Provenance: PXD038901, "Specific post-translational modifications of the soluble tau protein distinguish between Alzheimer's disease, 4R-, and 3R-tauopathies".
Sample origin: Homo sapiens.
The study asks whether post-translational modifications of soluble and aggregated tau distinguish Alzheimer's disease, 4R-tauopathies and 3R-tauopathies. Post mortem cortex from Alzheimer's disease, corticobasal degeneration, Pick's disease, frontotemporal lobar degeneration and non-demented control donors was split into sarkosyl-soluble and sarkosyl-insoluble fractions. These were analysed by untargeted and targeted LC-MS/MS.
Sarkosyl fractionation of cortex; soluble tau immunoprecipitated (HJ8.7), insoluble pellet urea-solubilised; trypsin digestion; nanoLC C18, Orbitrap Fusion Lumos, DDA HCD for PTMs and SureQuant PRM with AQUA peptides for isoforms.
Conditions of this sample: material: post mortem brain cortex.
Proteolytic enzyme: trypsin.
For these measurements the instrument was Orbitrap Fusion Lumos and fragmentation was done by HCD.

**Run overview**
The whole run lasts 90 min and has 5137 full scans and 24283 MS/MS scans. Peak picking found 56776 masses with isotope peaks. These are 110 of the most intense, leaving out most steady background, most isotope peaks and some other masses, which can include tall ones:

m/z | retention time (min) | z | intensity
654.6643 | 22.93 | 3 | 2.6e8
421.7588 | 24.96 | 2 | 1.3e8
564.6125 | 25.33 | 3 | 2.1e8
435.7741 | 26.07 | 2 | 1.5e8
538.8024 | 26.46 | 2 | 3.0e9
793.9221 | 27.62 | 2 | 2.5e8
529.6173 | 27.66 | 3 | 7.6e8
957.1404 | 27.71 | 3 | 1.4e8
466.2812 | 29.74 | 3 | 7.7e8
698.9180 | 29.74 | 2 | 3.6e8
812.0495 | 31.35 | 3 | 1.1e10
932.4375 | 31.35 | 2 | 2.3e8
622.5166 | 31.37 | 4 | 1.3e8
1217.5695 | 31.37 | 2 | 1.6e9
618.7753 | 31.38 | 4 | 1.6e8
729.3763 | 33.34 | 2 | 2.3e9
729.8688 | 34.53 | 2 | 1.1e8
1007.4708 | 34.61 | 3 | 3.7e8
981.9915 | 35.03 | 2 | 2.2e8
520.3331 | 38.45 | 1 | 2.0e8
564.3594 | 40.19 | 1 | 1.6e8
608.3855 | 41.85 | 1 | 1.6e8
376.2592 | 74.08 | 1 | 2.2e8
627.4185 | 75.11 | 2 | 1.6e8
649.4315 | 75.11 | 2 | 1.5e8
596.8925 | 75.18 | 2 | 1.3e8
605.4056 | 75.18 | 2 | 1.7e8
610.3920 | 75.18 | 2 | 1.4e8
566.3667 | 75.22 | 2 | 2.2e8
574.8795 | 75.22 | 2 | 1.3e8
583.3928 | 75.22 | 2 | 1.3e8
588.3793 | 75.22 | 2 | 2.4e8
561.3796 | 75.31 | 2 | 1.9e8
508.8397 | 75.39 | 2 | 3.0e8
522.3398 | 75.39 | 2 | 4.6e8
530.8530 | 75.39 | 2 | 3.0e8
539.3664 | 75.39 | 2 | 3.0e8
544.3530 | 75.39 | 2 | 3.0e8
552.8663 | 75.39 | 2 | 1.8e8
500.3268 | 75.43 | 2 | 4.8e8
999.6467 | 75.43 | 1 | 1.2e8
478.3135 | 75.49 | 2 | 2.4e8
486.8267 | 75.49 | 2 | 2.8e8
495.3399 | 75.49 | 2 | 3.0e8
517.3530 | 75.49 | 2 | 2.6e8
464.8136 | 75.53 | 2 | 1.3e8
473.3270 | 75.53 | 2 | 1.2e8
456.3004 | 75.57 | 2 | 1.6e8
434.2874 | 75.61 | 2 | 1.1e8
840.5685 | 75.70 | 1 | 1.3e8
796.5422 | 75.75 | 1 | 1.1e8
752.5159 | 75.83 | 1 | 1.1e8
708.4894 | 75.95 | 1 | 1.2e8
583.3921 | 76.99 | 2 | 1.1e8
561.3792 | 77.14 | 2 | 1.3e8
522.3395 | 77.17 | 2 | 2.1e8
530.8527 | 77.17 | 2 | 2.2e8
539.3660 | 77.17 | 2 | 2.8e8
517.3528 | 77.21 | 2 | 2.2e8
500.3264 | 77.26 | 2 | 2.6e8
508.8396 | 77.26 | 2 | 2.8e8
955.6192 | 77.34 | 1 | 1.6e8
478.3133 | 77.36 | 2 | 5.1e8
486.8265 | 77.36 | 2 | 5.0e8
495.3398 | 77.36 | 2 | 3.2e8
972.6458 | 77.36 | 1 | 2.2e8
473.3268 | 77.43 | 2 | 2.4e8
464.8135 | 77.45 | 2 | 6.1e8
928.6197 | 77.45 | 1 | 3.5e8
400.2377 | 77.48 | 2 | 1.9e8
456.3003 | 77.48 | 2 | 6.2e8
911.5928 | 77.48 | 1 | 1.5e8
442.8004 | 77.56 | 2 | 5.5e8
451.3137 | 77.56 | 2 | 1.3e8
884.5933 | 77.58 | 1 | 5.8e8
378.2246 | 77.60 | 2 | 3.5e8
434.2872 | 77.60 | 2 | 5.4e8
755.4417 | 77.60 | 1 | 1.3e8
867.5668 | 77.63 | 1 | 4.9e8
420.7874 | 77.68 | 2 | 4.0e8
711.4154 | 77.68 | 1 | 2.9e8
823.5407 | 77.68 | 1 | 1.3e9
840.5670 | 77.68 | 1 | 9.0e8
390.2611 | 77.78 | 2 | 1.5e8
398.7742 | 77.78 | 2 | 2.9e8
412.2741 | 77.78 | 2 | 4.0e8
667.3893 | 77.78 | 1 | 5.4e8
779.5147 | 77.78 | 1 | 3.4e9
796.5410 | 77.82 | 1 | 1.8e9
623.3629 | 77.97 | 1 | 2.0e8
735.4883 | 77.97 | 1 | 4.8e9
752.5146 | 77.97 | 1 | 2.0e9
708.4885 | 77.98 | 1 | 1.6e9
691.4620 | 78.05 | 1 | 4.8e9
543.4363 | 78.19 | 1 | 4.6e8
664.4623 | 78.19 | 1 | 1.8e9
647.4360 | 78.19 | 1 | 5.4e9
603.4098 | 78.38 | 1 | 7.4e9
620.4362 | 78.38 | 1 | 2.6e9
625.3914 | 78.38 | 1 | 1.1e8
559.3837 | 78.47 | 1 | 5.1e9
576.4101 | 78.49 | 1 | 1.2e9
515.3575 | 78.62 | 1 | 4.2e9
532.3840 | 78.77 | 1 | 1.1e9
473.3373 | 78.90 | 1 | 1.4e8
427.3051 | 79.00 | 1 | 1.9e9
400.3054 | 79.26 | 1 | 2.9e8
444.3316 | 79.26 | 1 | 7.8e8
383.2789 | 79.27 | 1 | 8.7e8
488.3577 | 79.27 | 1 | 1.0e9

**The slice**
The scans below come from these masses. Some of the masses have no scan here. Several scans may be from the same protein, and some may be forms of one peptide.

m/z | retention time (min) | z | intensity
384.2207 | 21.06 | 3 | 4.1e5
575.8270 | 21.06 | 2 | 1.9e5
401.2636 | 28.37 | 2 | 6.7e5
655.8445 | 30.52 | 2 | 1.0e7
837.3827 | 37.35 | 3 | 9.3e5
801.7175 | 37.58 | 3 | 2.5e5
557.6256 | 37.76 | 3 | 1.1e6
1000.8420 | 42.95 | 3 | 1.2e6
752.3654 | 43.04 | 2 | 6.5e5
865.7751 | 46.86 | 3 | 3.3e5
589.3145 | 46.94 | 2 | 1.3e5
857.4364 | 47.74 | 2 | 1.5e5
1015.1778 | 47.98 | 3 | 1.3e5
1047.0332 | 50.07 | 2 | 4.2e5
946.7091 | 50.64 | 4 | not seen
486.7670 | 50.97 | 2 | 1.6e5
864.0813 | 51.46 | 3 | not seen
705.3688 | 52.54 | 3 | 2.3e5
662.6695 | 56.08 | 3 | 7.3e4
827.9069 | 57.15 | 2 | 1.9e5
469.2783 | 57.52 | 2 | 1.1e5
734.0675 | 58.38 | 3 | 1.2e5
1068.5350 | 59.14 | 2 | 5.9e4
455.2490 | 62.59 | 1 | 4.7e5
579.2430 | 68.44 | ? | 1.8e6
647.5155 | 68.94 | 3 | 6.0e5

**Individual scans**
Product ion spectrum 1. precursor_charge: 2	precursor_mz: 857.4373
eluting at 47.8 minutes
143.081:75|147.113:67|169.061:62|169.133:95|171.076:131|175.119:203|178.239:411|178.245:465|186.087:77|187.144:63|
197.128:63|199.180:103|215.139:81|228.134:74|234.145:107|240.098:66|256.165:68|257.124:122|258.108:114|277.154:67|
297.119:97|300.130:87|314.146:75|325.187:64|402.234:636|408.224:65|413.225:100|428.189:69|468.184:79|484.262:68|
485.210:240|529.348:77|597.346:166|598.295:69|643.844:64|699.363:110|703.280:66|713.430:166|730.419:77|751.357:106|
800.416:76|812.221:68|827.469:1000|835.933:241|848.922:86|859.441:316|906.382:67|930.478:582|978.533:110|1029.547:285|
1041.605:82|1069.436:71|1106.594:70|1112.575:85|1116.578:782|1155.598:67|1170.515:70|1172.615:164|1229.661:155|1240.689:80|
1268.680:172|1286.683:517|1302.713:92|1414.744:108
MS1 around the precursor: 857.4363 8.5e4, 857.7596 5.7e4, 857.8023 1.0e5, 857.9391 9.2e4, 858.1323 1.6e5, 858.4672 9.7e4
Top hit: [Carbamyl]-AGQQGLSVAFDLATHR [80%]; another sequence or form [20%]
Matched peaks: 175.12 y1, 186.09 int(GQ), 257.12 int(QQ), 300.13 b3, 314.15 int(GQQ), 413.23 y3, 428.19 b4, 468.18 b5-NH3, 484.26 y4, 485.21 b5, 597.35 y5, 598.30 b6, 643.84 y12 2+, 699.36 y13-NH3 2+, 800.42 y15 2+, 848.92 prec-NH3 2+, 859.44 y7, 930.48 y8, 1029.55 y9, 1116.58 y10, 1229.66 y11, 1268.68 y12-H2O, 1286.68 y12, 1414.74 y13

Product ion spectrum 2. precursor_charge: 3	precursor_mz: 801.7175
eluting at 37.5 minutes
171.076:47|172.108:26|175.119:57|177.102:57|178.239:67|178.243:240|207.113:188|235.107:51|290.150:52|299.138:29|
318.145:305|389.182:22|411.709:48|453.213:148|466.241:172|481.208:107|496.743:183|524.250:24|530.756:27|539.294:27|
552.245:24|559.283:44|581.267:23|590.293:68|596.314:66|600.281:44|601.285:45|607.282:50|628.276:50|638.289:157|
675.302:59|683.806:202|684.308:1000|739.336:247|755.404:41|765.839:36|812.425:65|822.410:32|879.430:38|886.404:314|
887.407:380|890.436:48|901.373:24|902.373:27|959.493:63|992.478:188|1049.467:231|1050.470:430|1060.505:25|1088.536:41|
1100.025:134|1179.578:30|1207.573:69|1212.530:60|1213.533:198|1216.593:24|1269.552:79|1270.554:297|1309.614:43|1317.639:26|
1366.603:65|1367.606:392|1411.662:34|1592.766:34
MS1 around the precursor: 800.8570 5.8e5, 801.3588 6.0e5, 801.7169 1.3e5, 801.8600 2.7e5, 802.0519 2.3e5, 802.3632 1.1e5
Top hit: GFP[Oxidation]GLEGHP[Oxidation]GLP[Oxidation]GFP[Oxidation]GPEGPP[Oxidation]GPR [35%]; another sequence or form [65%]
Matched peaks: 175.12 y1, 177.10 a2, 290.15 a3, 318.15 b3, 411.71 y8 2+, 496.74 y10 2+, 539.29 y5, 596.31 y6, 822.41 y8, 879.43 y9, 992.48 y10, 1100.03 y22 2+, 1179.58 a12, 1207.57 b12, 1309.61 y13, 1411.66 b14, 1592.77 y16

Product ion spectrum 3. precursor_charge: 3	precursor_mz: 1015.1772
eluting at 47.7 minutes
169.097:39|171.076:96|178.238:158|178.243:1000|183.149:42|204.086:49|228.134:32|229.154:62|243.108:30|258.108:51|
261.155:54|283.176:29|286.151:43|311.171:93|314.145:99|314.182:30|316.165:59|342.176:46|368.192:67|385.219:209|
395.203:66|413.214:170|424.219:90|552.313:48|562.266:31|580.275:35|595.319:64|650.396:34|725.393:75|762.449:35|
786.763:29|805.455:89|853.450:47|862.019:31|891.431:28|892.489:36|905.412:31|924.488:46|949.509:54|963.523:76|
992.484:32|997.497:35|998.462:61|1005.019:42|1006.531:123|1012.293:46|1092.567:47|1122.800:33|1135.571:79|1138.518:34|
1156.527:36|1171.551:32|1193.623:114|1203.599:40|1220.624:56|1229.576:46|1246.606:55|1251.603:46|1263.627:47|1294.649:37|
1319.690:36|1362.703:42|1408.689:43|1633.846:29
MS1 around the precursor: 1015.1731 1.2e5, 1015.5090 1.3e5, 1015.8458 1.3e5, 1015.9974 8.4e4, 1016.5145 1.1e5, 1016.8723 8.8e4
Top hit: AGGAGVPAFYTPTGYGTLVQEGGSPIK[Carbamyl]YNK [90%]
Matched peaks: 228.13 int(AGV), 243.11 int(GGAG), 261.16 y2, 286.15 a5, 314.15 b5, 316.17 int(PAF), 385.22 a6, 395.20 b6-H2O, 413.21 b6, 424.22 y3, 580.28 int(PAFYT), 595.32 y4, 805.46 y6, 891.43 b10, 892.49 y7, 949.51 y8, 992.48 b11, 1006.53 y9, 1135.57 y10, 1246.61 y11-NH3, 1263.63 y11, 1362.70 y12, 1633.85 y15

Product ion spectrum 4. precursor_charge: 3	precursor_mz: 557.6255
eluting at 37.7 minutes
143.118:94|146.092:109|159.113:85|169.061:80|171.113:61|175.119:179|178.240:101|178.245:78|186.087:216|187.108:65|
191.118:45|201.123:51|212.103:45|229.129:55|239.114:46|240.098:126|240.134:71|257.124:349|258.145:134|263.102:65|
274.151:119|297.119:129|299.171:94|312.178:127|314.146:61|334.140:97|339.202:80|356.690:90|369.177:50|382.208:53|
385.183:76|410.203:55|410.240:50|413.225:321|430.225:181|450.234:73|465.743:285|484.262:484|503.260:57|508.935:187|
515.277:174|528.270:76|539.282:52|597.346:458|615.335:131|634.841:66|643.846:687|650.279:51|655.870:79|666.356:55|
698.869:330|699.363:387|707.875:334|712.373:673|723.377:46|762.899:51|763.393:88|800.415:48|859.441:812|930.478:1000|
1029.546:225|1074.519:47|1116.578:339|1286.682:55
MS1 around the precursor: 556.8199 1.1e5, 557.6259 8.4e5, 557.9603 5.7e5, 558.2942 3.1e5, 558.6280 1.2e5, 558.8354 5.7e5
Top hit: AGQQGLSVAFDLATHR [99%]
Matched peaks: 143.12 int(GL-CO), 159.11 int(SV-CO), 171.11 int(GL), 175.12 y1, 186.09 int(GQ), 187.11 int(SV), 201.12 int(LS), 229.13 a3, 239.11 b3-H2O, 240.10 b3-NH3, 240.13 int(GLS-H2O), 257.12 b3, 258.15 int(GLS), 263.10 int(FD), 299.17 int(QGL), 312.18 y2, 314.15 int(GQQ), 334.14 int(AFD), 356.69 y6 2+, 385.18 b4, 413.23 y3, 430.23 y7 2+, 465.74 y8 2+, 484.26 y4, 515.28 y9 2+, 597.35 y5, 615.34 y11 2+, 634.84 y12-H2O 2+, 643.85 y12 2+, 698.87 y13-H2O 2+, 699.36 y13-NH3 2+, 707.88 y13 2+, 712.37 y6, 723.38 b8-H2O, 762.90 y14-H2O 2+, 763.39 y14-NH3 2+, 800.42 y15 2+, 859.44 y7, 930.48 y8, 1029.55 y9, 1074.52 b11, 1116.58 y10, 1286.68 y12

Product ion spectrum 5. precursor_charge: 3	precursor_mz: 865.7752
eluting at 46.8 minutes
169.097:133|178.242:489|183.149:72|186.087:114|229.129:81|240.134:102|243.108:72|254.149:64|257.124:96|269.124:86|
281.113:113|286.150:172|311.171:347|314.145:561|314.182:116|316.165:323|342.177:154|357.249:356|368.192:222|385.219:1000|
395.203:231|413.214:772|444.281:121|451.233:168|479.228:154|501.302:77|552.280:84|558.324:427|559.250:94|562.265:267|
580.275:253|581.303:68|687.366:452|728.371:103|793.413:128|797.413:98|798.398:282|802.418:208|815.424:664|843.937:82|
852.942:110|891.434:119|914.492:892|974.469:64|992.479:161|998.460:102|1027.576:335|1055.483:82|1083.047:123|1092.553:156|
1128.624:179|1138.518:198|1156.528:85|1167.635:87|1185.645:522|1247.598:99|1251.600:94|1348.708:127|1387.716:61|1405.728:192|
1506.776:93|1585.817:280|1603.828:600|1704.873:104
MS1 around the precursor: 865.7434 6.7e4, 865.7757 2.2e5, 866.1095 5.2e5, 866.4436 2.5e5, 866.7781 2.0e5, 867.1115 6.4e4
Against scan 3, the neutral mass is about 448.21 Da lighter. Recurring here: scan 3's b5, b6, b10 and b11. Shifted by that mass: scan 3's y6 to 357.25 (y3 here), y7 to 444.28 (y4 here), y8 to 501.30 (y5 here), y9 to 558.32 (y6 here), y10 to 687.37 (y7 here).
Top hit: AGGAGVPAFYTPTGYGTLVQEGGSPIK [99%]
Matched peaks: 169.10 int(PA), 186.09 b3, 229.13 a4, 243.11 int(GGAG), 254.15 int(GVP), 257.12 b4, 286.15 a5, 314.15 b5, 316.17 int(PAF), 357.25 y3, 385.22 a6, 395.20 b6-H2O, 413.21 b6, 444.28 y4, 479.23 int(PAFY), 501.30 y5, 558.32 y6, 580.28 int(PAFYT), 581.30 b8, 687.37 y7, 728.37 b9, 793.41 y16-H2O 2+, 797.41 y8-H2O, 798.40 y8-NH3, 802.42 y16 2+, 815.42 y8, 843.94 y17-H2O 2+, 852.94 y17 2+, 891.43 b10, 914.49 y9, 974.47 b11-H2O, 992.48 b11, 1027.58 y10, 1083.05 y21-H2O 2+, 1128.62 y11, 1167.64 y12-H2O, 1185.65 y12, 1247.60 b14, 1348.71 y13, 1387.72 y14-H2O, 1405.73 y14, 1506.78 y15, 1585.82 y16-H2O, 1603.83 y16, 1704.87 y17

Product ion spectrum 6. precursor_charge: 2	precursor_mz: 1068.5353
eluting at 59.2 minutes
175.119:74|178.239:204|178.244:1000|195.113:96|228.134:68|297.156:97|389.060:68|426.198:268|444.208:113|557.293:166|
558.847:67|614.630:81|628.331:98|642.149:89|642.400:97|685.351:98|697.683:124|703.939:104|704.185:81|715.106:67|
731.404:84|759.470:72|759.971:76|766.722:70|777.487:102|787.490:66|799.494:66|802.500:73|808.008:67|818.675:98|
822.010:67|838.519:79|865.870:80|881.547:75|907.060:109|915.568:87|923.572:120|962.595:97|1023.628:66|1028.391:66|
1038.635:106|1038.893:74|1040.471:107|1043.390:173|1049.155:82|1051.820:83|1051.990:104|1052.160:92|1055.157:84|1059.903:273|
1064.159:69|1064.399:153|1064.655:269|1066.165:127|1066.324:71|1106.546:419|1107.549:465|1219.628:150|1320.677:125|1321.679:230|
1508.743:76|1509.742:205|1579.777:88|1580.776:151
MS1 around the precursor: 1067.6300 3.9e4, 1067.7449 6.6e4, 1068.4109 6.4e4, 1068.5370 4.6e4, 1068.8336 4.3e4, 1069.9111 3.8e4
Top hit: [Carbamyl]-ALSEIAGMTLPYDTLDQVR [85%]; another sequence or form [15%]
Matched peaks: 175.12 y1, 228.13 b2, 297.16 b3-H2O, 426.20 b4-H2O, 444.21 b4, 557.29 b5, 628.33 b6, 685.35 b7, 731.40 y6, 1106.55 y9, 1107.55 y9 13C, 1219.63 y10, 1320.68 y11, 1508.74 y13, 1579.78 y14, 1580.78 y14 13C

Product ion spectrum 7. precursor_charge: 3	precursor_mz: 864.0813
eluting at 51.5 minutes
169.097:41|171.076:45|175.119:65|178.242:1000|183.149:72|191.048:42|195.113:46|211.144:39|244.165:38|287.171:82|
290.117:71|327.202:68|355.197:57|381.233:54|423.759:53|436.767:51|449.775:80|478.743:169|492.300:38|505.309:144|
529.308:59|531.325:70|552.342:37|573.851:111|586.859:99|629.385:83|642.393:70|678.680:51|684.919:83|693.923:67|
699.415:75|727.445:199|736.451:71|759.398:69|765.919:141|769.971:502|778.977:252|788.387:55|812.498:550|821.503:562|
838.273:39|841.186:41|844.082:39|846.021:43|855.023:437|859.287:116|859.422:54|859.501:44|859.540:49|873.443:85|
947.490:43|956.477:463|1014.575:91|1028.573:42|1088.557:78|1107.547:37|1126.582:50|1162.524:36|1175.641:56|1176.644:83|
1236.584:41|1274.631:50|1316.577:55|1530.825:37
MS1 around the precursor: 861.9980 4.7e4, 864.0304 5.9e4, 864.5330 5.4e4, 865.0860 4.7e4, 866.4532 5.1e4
Top hit: GMQVINPM[Oxidation]GWDAFGLPAENAAVER as its M+1 isotope [25%]; GM[Oxidation]QVINPMGWDAFGLPAENAAVER as its M+1 isotope [25%]; GMQVINP[Oxidation]MGWDAFGLPAENAAVER as its M+1 isotope [15%]; GMQVINPMGW[Oxidation]DAFGLPAENAAVER as its M+1 isotope [5%]; another sequence or form [30%]
Matched peaks (top candidate): 175.12 y1, 478.74 y9 2+, 788.39 y7, 859.42 y8, 956.48 y9, 1126.58 y11, 1316.58 b12

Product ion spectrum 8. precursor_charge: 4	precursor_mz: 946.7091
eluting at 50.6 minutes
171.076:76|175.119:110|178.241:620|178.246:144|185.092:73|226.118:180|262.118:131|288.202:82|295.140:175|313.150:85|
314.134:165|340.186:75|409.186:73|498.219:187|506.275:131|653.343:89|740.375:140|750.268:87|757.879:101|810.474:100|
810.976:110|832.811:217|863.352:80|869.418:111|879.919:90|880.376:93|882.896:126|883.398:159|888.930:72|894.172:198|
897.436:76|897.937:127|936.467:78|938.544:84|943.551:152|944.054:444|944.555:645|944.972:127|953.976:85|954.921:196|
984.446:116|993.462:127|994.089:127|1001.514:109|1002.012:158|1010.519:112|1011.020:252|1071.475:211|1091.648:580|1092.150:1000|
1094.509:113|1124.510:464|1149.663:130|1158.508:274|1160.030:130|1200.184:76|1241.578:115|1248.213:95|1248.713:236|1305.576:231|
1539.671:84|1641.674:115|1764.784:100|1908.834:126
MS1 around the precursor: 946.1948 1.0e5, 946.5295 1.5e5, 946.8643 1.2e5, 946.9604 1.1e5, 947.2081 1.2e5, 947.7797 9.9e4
Top hit: QHEADADLINAGKETVTILPGASFFSSDESFAM[Oxidation]IR [90%]
Matched peaks: 175.12 y1, 226.12 int(PGA), 288.20 y2, 313.15 int(PGAS), 506.28 y4, 653.34 y5, 740.38 y6, 750.27 b7-NH3, 863.35 b8-NH3, 869.42 y7, 880.38 b8, 882.90 y16 2+, 883.40 y16 2+ 13C, 888.93 b17-NH3 2+, 897.44 b17 2+, 897.94 b17 2+ 13C, 944.97 b18-H2O 2+, 953.98 b18 2+, 984.45 y8, 993.46 b9, 1001.51 b19-H2O 2+, 1002.01 b19-NH3 2+, 1010.52 b19 2+, 1011.02 b19 2+ 13C, 1071.48 y9, 1094.51 y10-CH4SO, 1158.51 y10, 1241.58 y11-CH4SO, 1305.58 y11, 1539.67 y13, 1764.78 y16

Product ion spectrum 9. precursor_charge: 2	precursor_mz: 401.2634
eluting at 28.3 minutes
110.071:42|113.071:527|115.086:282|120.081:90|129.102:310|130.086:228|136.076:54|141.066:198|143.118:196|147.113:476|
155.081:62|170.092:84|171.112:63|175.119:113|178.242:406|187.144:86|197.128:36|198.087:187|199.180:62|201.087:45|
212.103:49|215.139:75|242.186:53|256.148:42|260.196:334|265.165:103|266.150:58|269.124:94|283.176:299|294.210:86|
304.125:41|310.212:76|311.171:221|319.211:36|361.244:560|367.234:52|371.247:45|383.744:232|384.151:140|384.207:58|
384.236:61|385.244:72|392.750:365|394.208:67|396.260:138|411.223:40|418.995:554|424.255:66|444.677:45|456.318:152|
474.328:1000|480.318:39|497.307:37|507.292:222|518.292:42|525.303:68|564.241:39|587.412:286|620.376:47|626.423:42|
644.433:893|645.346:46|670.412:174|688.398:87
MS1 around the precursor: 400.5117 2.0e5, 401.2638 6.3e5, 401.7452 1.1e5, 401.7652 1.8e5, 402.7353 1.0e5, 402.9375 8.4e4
Top hit: KITAQIK [35%]; KLTAQLK [35%]; another sequence or form [30%]
Matched peaks (top candidate): 129.10 y1-H2O, 130.09 y1-NH3, 147.11 y1, 242.19 b2, 260.20 y2, 319.21 b6-H2O 2+, 392.75 prec-NH3 2+, 396.26 b4-H2O, 525.30 b5-NH3

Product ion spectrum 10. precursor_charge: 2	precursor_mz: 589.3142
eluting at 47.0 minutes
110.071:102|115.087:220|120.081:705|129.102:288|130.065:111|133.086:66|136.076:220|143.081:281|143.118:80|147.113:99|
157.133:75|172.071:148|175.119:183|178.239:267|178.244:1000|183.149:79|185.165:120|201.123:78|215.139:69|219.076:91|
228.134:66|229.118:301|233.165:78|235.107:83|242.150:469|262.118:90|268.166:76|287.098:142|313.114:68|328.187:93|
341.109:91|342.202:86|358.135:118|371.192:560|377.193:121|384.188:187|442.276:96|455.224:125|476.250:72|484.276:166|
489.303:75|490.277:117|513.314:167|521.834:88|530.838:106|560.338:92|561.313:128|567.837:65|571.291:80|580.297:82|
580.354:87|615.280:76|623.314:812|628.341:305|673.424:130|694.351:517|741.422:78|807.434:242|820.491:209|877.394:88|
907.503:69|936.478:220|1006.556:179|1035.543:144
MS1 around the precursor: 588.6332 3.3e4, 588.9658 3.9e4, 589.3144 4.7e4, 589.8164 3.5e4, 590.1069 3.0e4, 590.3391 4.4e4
Top hit: [Carbamyl]-QDAFLALTQK [75%]; another sequence or form [25%]
Matched peaks: 120.08 immonium F, 129.10 y1-H2O, 147.11 y1, 172.07 b1, 287.10 b2, 341.11 b3-NH3, 358.14 b3, 489.30 y4, 560.34 y5, 673.42 y6, 820.49 y7, 1006.56 y9

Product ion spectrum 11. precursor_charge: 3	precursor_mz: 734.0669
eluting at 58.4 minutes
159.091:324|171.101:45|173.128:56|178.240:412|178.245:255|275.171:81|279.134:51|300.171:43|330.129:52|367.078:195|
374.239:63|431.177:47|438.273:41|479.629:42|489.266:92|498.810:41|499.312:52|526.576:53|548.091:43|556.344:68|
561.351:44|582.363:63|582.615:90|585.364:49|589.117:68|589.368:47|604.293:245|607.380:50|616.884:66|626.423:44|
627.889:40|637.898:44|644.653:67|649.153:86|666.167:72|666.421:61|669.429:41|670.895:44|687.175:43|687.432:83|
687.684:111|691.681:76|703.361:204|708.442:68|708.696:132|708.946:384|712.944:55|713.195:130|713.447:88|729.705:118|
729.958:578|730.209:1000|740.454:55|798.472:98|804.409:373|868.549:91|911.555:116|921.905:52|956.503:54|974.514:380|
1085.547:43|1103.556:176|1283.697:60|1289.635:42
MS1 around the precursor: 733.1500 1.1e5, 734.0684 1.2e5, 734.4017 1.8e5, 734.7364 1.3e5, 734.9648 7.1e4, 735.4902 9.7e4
Top hit: [Carbamyl]-KGLTLIELWEGLTVDDVQK [50%]; K[Carbamyl]GLTLIELWEGLTVDDVQK [10%]; another sequence or form [40%]
Matched peaks (top candidate): 159.09 immonium W, 275.17 y2, 330.13 int(VDD), 374.24 y3, 431.18 int(TVDD), 489.27 y4, 556.34 b5, 604.29 y5, 669.43 b6, 703.36 y6, 798.47 b7, 804.41 y7, 911.56 b8, 956.50 y9-H2O, 974.51 y9, 1085.55 y10-H2O, 1103.56 y10, 1283.70 b11, 1289.64 y11

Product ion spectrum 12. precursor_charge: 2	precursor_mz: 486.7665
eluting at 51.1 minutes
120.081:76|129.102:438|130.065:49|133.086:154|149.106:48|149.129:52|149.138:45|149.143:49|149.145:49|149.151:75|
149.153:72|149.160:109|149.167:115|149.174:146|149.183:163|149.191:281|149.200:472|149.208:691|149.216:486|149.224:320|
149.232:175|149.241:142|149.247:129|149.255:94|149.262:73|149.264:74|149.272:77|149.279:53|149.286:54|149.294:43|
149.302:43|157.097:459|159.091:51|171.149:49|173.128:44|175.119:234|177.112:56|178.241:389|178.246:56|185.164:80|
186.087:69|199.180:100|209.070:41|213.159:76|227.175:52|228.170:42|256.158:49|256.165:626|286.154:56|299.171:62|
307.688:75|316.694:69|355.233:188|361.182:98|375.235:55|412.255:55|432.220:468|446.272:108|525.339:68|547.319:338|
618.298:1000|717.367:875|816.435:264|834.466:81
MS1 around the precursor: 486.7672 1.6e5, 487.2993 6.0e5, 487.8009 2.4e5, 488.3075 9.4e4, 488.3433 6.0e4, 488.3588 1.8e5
Top hit: [Carbamyl]-LVVWAADR [90%]
Matched peaks: 129.10 a1, 157.10 b1, 159.09 immonium W, 175.12 y1, 228.17 a2, 256.17 b2, 286.15 int(VW), 355.23 b3, 361.18 y3, 432.22 y4, 618.30 y5, 717.37 y6, 816.44 y7

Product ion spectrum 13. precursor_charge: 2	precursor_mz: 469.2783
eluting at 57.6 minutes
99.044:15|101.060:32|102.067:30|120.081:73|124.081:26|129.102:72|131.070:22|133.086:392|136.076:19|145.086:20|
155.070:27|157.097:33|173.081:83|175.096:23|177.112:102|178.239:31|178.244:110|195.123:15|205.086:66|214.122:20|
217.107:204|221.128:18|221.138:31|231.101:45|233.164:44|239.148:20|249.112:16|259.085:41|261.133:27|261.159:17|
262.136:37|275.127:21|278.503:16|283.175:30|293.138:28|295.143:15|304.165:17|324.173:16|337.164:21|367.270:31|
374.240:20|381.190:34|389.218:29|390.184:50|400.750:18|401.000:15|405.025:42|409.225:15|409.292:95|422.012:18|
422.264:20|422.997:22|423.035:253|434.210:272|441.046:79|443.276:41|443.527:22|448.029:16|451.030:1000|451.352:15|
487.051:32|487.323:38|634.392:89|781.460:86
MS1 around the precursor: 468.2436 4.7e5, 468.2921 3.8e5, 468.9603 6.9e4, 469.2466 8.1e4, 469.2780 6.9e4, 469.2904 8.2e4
Top hit: [Carbamyl]-LFFLQVK [40%]; another sequence or form [60%]
Matched peaks: 120.08 immonium F, 129.10 a1, 157.10 b1, 304.17 b2, 374.24 y3, 487.32 y4, 634.39 y5, 781.46 y6

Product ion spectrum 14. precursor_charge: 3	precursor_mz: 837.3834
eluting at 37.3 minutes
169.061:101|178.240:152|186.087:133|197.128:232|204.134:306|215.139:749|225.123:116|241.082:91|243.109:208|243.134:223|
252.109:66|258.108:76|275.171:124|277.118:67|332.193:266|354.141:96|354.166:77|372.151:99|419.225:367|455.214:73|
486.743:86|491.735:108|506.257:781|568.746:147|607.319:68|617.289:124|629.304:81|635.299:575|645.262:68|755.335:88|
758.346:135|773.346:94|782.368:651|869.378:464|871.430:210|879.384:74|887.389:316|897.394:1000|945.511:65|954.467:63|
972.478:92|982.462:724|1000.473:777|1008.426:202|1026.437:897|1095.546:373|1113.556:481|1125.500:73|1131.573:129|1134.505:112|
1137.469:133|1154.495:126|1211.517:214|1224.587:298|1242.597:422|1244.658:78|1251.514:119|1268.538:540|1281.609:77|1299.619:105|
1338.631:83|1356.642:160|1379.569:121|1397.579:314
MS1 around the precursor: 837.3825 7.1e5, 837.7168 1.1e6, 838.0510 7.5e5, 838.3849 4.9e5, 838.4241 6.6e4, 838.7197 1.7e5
Top hit: EIETYHNLLEGGQEDFESSGAGK [99%]
Matched peaks: 186.09 int(GQ), 204.13 y2, 215.14 a2, 225.12 b2-H2O, 243.11 int(GGQ), 243.13 b2, 252.11 int(HN), 258.11 int(QE), 275.17 y3, 277.12 int(FE), 332.19 y4, 354.17 b3-H2O, 372.15 int(EGGQ), 419.23 y5, 455.21 b4-H2O, 491.74 b8-H2O 2+, 506.26 y6, 568.75 y11-H2O 2+, 617.29 y7-H2O, 635.30 y7, 755.34 b6-H2O, 773.35 b6, 782.37 y8, 869.38 b7-H2O, 879.38 y9-H2O, 887.39 b7, 897.39 y9, 972.48 a8, 982.46 b8-H2O, 1000.47 b8, 1008.43 y10-H2O, 1026.44 y10, 1095.55 b9-H2O, 1113.56 b9, 1125.50 y21-H2O 2+, 1134.51 y21 2+, 1137.47 y11-NH3, 1154.50 y11, 1211.52 y12, 1224.59 b10-H2O, 1242.60 b10, 1251.51 y13-NH3, 1268.54 y13, 1281.61 b11-H2O, 1299.62 b11, 1338.63 b12-H2O, 1356.64 b12, 1379.57 y14-H2O, 1397.58 y14

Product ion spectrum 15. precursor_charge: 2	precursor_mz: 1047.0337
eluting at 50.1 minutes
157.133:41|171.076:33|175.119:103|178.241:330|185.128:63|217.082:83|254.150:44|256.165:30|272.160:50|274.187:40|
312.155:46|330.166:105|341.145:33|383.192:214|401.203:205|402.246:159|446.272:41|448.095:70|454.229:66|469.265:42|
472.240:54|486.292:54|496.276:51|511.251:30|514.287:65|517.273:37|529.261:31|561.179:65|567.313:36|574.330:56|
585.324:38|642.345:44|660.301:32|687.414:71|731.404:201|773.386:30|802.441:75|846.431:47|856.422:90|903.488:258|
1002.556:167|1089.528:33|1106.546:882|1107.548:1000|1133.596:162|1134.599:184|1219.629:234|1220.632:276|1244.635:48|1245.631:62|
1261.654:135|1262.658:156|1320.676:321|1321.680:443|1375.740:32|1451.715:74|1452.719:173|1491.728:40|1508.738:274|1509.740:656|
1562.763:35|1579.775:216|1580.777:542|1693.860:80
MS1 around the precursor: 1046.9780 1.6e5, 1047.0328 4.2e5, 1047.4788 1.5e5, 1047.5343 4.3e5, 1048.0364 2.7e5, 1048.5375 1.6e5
Against scan 6, this peptide measures about 43.00 Da lighter. Recurring here: scan 6's y1, y6, y9, y10, y11, y13 and y14. Moved by the same mass: that scan's b2 to 185.13, b4 to 401.20, b5 to 514.29, b6 to 585.32, b7 to 642.35.
Top hit: ALSEIAGMTLPYDTLDQVR [99%]
Matched peaks: 157.13 a2, 175.12 y1, 185.13 b2, 254.15 b3-H2O, 272.16 b3, 274.19 y2, 312.16 int(LSE-H2O), 330.17 int(LSE), 383.19 b4-H2O, 401.20 b4, 402.25 y3, 486.29 a5, 496.28 b5-H2O, 514.29 b5, 517.27 y4, 567.31 b6-H2O, 585.32 b6, 642.35 b7, 731.40 y6, 773.39 b8, 846.43 y7, 856.42 b9-H2O, 1089.53 y9-NH3, 1106.55 y9, 1107.55 y9 13C, 1219.63 y10, 1220.63 y10 13C, 1320.68 y11, 1321.68 y11 13C, 1451.72 y12, 1508.74 y13, 1562.76 y14-NH3, 1579.78 y14

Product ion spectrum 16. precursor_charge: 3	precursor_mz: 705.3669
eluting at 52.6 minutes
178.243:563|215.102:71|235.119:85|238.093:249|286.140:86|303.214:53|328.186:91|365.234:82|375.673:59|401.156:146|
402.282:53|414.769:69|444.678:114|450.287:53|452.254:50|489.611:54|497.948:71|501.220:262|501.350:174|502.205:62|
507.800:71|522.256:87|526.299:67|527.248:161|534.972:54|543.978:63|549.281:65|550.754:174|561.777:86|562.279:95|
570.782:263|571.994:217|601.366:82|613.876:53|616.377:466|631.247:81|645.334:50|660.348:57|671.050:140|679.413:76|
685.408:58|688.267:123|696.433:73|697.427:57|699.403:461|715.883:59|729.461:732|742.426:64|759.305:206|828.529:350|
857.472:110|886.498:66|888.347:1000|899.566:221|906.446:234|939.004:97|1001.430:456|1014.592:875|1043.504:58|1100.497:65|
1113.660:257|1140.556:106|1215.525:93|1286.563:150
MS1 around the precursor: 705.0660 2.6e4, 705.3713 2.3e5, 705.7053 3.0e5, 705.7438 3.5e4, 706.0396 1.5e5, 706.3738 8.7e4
Top hit: [Carbamyl]-GHYTEGAELVDAVLDVVRK [75%]; another sequence or form [25%]
Matched peaks: 215.10 int(VD), 238.09 b2, 286.14 int(VDA), 303.21 y2, 328.19 int(LVD), 365.23 y6 2+, 401.16 b3, 402.28 y3, 414.77 y7 2+, 444.68 b8 2+, 450.29 y8 2+, 501.22 b9 2+, 501.35 y4, 502.21 b4, 507.80 y9 2+, 550.75 b10 2+, 613.88 y11 2+, 616.38 y5, 631.25 b5, 688.27 b6, 729.46 y6, 742.43 y14 2+, 759.31 b7, 828.53 y7, 857.47 y16 2+, 888.35 b8, 899.57 y8, 906.45 b17 2+, 939.00 y17 2+, 1001.43 b9, 1014.59 y9, 1100.50 b10, 1113.66 y10, 1215.53 b11, 1286.56 b12

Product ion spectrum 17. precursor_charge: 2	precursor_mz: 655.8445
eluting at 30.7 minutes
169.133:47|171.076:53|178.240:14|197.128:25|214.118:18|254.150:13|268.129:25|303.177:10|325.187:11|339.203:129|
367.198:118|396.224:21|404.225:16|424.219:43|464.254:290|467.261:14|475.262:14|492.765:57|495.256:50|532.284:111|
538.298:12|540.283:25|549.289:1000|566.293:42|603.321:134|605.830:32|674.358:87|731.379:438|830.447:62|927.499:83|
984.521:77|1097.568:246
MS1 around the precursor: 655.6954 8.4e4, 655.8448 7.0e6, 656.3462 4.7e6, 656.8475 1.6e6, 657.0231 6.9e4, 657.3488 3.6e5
Top hit: [Carbamyl]-QLPPSAATVNNR [40%]; another sequence or form [60%]
Matched peaks: 268.13 b2-NH3, 538.30 a5, 566.29 b5, 603.32 y5, 674.36 y6

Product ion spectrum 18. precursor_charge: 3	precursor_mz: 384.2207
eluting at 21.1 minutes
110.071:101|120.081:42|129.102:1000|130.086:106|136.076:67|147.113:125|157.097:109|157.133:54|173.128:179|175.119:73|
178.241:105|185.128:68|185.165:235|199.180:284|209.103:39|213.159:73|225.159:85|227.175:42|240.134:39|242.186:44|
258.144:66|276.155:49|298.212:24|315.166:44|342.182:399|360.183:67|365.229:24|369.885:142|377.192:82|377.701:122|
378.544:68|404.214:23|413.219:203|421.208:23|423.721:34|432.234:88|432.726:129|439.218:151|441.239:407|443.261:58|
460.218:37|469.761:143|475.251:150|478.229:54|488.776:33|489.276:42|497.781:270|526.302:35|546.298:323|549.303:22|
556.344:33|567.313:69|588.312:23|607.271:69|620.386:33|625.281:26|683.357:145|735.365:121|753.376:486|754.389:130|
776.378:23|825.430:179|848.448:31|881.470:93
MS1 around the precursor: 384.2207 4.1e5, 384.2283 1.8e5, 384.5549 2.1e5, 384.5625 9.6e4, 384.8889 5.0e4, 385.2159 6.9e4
Top hit: [Carbamyl]-LIKGEKYEK [85%]; another sequence or form [15%]
Matched peaks: 129.10 a1, 130.09 y1-NH3, 136.08 immonium Y, 147.11 y1, 157.10 b1, 242.19 a2, 258.14 y2-H2O, 276.16 y2, 315.17 int(KGE), 377.19 y6 2+, 378.54 prec-NH3 3+, 421.21 y3-H2O, 432.23 y7-H2O 2+, 432.73 y7-NH3 2+, 439.22 y3, 441.24 y7 2+, 443.26 int(KGEK), 478.23 int(GEKY), 488.78 y8-H2O 2+, 497.78 y8 2+, 549.30 y4-H2O, 567.31 y4, 735.37 y6-H2O, 753.38 y6, 881.47 y7

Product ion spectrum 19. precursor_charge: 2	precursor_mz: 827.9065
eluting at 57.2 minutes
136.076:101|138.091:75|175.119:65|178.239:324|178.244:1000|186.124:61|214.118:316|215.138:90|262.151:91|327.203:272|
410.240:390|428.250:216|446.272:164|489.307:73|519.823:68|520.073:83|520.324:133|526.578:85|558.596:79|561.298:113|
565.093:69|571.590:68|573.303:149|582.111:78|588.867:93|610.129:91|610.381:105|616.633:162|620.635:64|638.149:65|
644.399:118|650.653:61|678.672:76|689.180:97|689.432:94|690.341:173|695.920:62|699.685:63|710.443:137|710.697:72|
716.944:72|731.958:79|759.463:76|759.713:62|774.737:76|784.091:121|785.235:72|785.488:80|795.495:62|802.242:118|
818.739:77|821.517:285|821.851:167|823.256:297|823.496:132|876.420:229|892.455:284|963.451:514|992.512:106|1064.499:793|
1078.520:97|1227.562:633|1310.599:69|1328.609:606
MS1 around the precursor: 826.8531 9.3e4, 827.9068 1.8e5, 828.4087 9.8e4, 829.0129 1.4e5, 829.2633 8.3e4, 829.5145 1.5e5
Top hit: [Carbamyl]-GLLTYTSWEDALSR [85%]; another sequence or form [15%]
Matched peaks: 136.08 immonium Y, 175.12 y1, 186.12 a2, 214.12 b2, 215.14 int(LT), 262.15 y2, 327.20 b3, 410.24 b4-H2O, 428.25 b4, 446.27 y4, 561.30 y5, 573.30 b5-H2O, 690.34 y6, 876.42 y7, 963.45 y8, 1064.50 y9, 1227.56 y10, 1310.60 y11-H2O, 1328.61 y11

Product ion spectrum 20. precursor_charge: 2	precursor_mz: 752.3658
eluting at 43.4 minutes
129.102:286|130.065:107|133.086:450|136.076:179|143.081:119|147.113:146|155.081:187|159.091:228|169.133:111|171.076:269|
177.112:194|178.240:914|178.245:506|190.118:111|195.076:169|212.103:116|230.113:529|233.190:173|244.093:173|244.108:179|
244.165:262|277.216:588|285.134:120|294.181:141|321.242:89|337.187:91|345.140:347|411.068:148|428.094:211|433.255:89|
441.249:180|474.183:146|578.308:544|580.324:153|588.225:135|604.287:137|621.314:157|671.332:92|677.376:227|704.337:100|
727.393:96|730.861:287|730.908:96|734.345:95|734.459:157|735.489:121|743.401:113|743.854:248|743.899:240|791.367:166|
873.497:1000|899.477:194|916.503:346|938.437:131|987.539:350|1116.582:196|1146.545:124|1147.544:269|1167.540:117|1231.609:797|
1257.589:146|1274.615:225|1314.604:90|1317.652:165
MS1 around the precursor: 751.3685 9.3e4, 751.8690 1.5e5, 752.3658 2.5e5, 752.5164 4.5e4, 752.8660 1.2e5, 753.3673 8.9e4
Top hit: no reliable match

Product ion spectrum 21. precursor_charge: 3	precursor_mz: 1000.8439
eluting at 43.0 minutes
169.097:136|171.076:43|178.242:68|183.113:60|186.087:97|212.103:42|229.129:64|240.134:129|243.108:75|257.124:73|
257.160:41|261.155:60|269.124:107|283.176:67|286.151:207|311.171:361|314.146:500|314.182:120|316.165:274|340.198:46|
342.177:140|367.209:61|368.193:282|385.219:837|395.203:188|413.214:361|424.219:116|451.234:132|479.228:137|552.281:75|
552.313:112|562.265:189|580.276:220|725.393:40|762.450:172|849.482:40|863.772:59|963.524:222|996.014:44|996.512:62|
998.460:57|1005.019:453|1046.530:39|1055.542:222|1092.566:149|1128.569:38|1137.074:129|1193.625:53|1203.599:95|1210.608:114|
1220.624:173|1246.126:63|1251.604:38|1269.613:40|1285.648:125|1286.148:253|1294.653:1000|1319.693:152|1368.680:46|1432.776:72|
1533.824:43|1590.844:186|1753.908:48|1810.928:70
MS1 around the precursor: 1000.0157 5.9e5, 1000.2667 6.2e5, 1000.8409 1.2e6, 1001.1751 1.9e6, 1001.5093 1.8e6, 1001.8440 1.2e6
Relative to scan 3, this peptide measures about 43.00 Da lighter. Shared peaks include scan 3's b5, b6, y2 and y3. Moved by the same mass: scan 3's y4 to 552.31, y6 to 762.45, y7 to 849.48, y9 to 963.52, y10 to 1092.57.
Top hit: AGGAGVPAFYTPTGYGTLVQEGGSPIKYNK [99%]
Matched peaks: 169.10 int(PA), 186.09 b3, 229.13 a4, 243.11 int(GGAG), 257.12 b4, 261.16 y2, 286.15 a5, 314.15 b5, 316.17 int(PAF), 385.22 a6, 395.20 b6-H2O, 413.21 b6, 424.22 y3, 479.23 int(PAFY), 552.31 y4, 580.28 int(PAFYT), 762.45 y6, 849.48 y7, 963.52 y9, 996.01 y19-H2O 2+, 996.51 y19-NH3 2+, 1005.02 y19 2+, 1046.53 y20-H2O 2+, 1055.54 y20 2+, 1092.57 y10, 1128.57 y21-NH3 2+, 1137.07 y21 2+, 1203.60 y11-NH3, 1210.61 y22 2+, 1220.62 y11, 1246.13 y23 2+, 1285.65 y24-H2O 2+, 1286.15 y24-NH3 2+, 1294.65 y24 2+, 1319.69 y12, 1432.78 y13, 1533.82 y14, 1590.84 y15, 1753.91 y16, 1810.93 y17

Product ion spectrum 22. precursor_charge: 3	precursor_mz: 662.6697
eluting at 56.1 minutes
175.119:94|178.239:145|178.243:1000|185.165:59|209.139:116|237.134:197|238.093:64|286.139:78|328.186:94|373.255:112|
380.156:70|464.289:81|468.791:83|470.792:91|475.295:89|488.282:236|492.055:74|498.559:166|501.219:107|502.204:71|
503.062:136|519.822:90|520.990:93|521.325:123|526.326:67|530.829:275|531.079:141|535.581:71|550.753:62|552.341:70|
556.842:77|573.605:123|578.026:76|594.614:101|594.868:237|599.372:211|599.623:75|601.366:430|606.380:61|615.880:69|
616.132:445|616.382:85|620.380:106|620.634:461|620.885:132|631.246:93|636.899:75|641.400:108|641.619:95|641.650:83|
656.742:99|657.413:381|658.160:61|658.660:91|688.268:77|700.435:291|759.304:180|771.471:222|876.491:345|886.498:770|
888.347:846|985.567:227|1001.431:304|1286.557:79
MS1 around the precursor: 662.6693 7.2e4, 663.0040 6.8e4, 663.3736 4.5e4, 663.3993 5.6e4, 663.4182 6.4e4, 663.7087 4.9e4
Top hit: [Carbamyl]-GHYTEGAELVDAVLDVVR [60%]; another sequence or form [40%]
Matched peaks: 175.12 y1, 238.09 b2, 286.14 int(VDA), 328.19 int(LVD), 373.26 y3, 380.16 b7 2+, 488.28 y4, 501.22 b9 2+, 502.20 b4, 550.75 b10 2+, 601.37 y5, 631.25 b5, 688.27 b6, 700.44 y6, 759.30 b7, 771.47 y7, 886.50 y8, 888.35 b8, 985.57 y9, 1001.43 b9, 1286.56 b12

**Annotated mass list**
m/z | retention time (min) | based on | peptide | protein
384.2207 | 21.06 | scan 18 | [Carbamyl]-LIKGEKYEK | OXCT1
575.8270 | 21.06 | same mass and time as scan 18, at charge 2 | [Carbamyl]-LIKGEKYEK | OXCT1
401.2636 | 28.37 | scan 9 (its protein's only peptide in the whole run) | KITAQIK (only a guess) | PREPL (or a close relative), if the peptide is right (rests on one peptide)
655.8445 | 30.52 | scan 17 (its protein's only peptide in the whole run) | [Carbamyl]-QLPPSAATVNNR (only a guess) | SPATA20, if the peptide is right (rests on one peptide)
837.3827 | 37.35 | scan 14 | EIETYHNLLEGGQEDFESSGAGK | KRT9 (or a close relative)
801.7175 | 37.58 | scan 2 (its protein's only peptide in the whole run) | GFP[Oxidation]GLEGHP[Oxidation]GLP[Oxidation]GFP[Oxidation]GPEGPP[Oxidation]GPR (only a guess) | COL4A5, if the peptide is right (rests on one peptide)
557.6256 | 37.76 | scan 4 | AGQQGLSVAFDLATHR | MMUT
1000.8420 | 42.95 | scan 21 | AGGAGVPAFYTPTGYGTLVQEGGSPIKYNK | OXCT1
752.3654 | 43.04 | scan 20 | unlabelled | -
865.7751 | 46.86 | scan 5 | AGGAGVPAFYTPTGYGTLVQEGGSPIK | OXCT1
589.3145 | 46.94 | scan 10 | [Carbamyl]-QDAFLALTQK (uncertain) | LARS2, if the peptide is right
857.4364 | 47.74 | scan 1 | [Carbamyl]-AGQQGLSVAFDLATHR (uncertain) | MMUT, if the peptide is right
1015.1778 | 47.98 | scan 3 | AGGAGVPAFYTPTGYGTLVQEGGSPIK[Carbamyl]YNK | OXCT1
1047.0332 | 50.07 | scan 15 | ALSEIAGMTLPYDTLDQVR | NDUFS1
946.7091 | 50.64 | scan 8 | QHEADADLINAGKETVTILPGASFFSSDESFAM[Oxidation]IR | OXCT1
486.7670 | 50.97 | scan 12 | [Carbamyl]-LVVWAADR | MCCC1
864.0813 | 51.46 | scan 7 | GMQVINPM[Oxidation]GWDAFGLPAENAAVER as its M+1 isotope (only a guess) | LARS2, if the peptide is right
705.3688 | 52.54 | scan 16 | [Carbamyl]-GHYTEGAELVDAVLDVVRK (uncertain) | TUBB4A (or a close relative), if the peptide is right
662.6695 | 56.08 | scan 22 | [Carbamyl]-GHYTEGAELVDAVLDVVR (uncertain) | TUBB4A (or a close relative), if the peptide is right
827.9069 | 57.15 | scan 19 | [Carbamyl]-GLLTYTSWEDALSR | NDUFS1
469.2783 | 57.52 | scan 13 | [Carbamyl]-LFFLQVK (only a guess) | MSN (or a close relative), if the peptide is right
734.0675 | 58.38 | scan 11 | [Carbamyl]-KGLTLIELWEGLTVDDVQK (only a guess) | OXCT1, if the peptide is right
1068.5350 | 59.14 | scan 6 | [Carbamyl]-ALSEIAGMTLPYDTLDQVR | NDUFS1
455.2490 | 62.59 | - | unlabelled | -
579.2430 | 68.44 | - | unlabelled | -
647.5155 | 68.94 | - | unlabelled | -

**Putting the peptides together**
- Scans 3, 5, 8, 18 and 21: 4 peptides of Succinyl-CoA:3-ketoacid coenzyme A transferase 1, mitochondrial (OXCT1, P55809). These scans cover residues 147-176, 269-277 and 356-390 of its 520 residues. Scan 11 may belong here too.
- Scans 6, 15 and 19: 2 peptides of NADH-ubiquinone oxidoreductase 75 kDa subunit, mitochondrial (NDUFS1, P28331). These scans cover residues 312-325 and 625-643 of its 727 residues.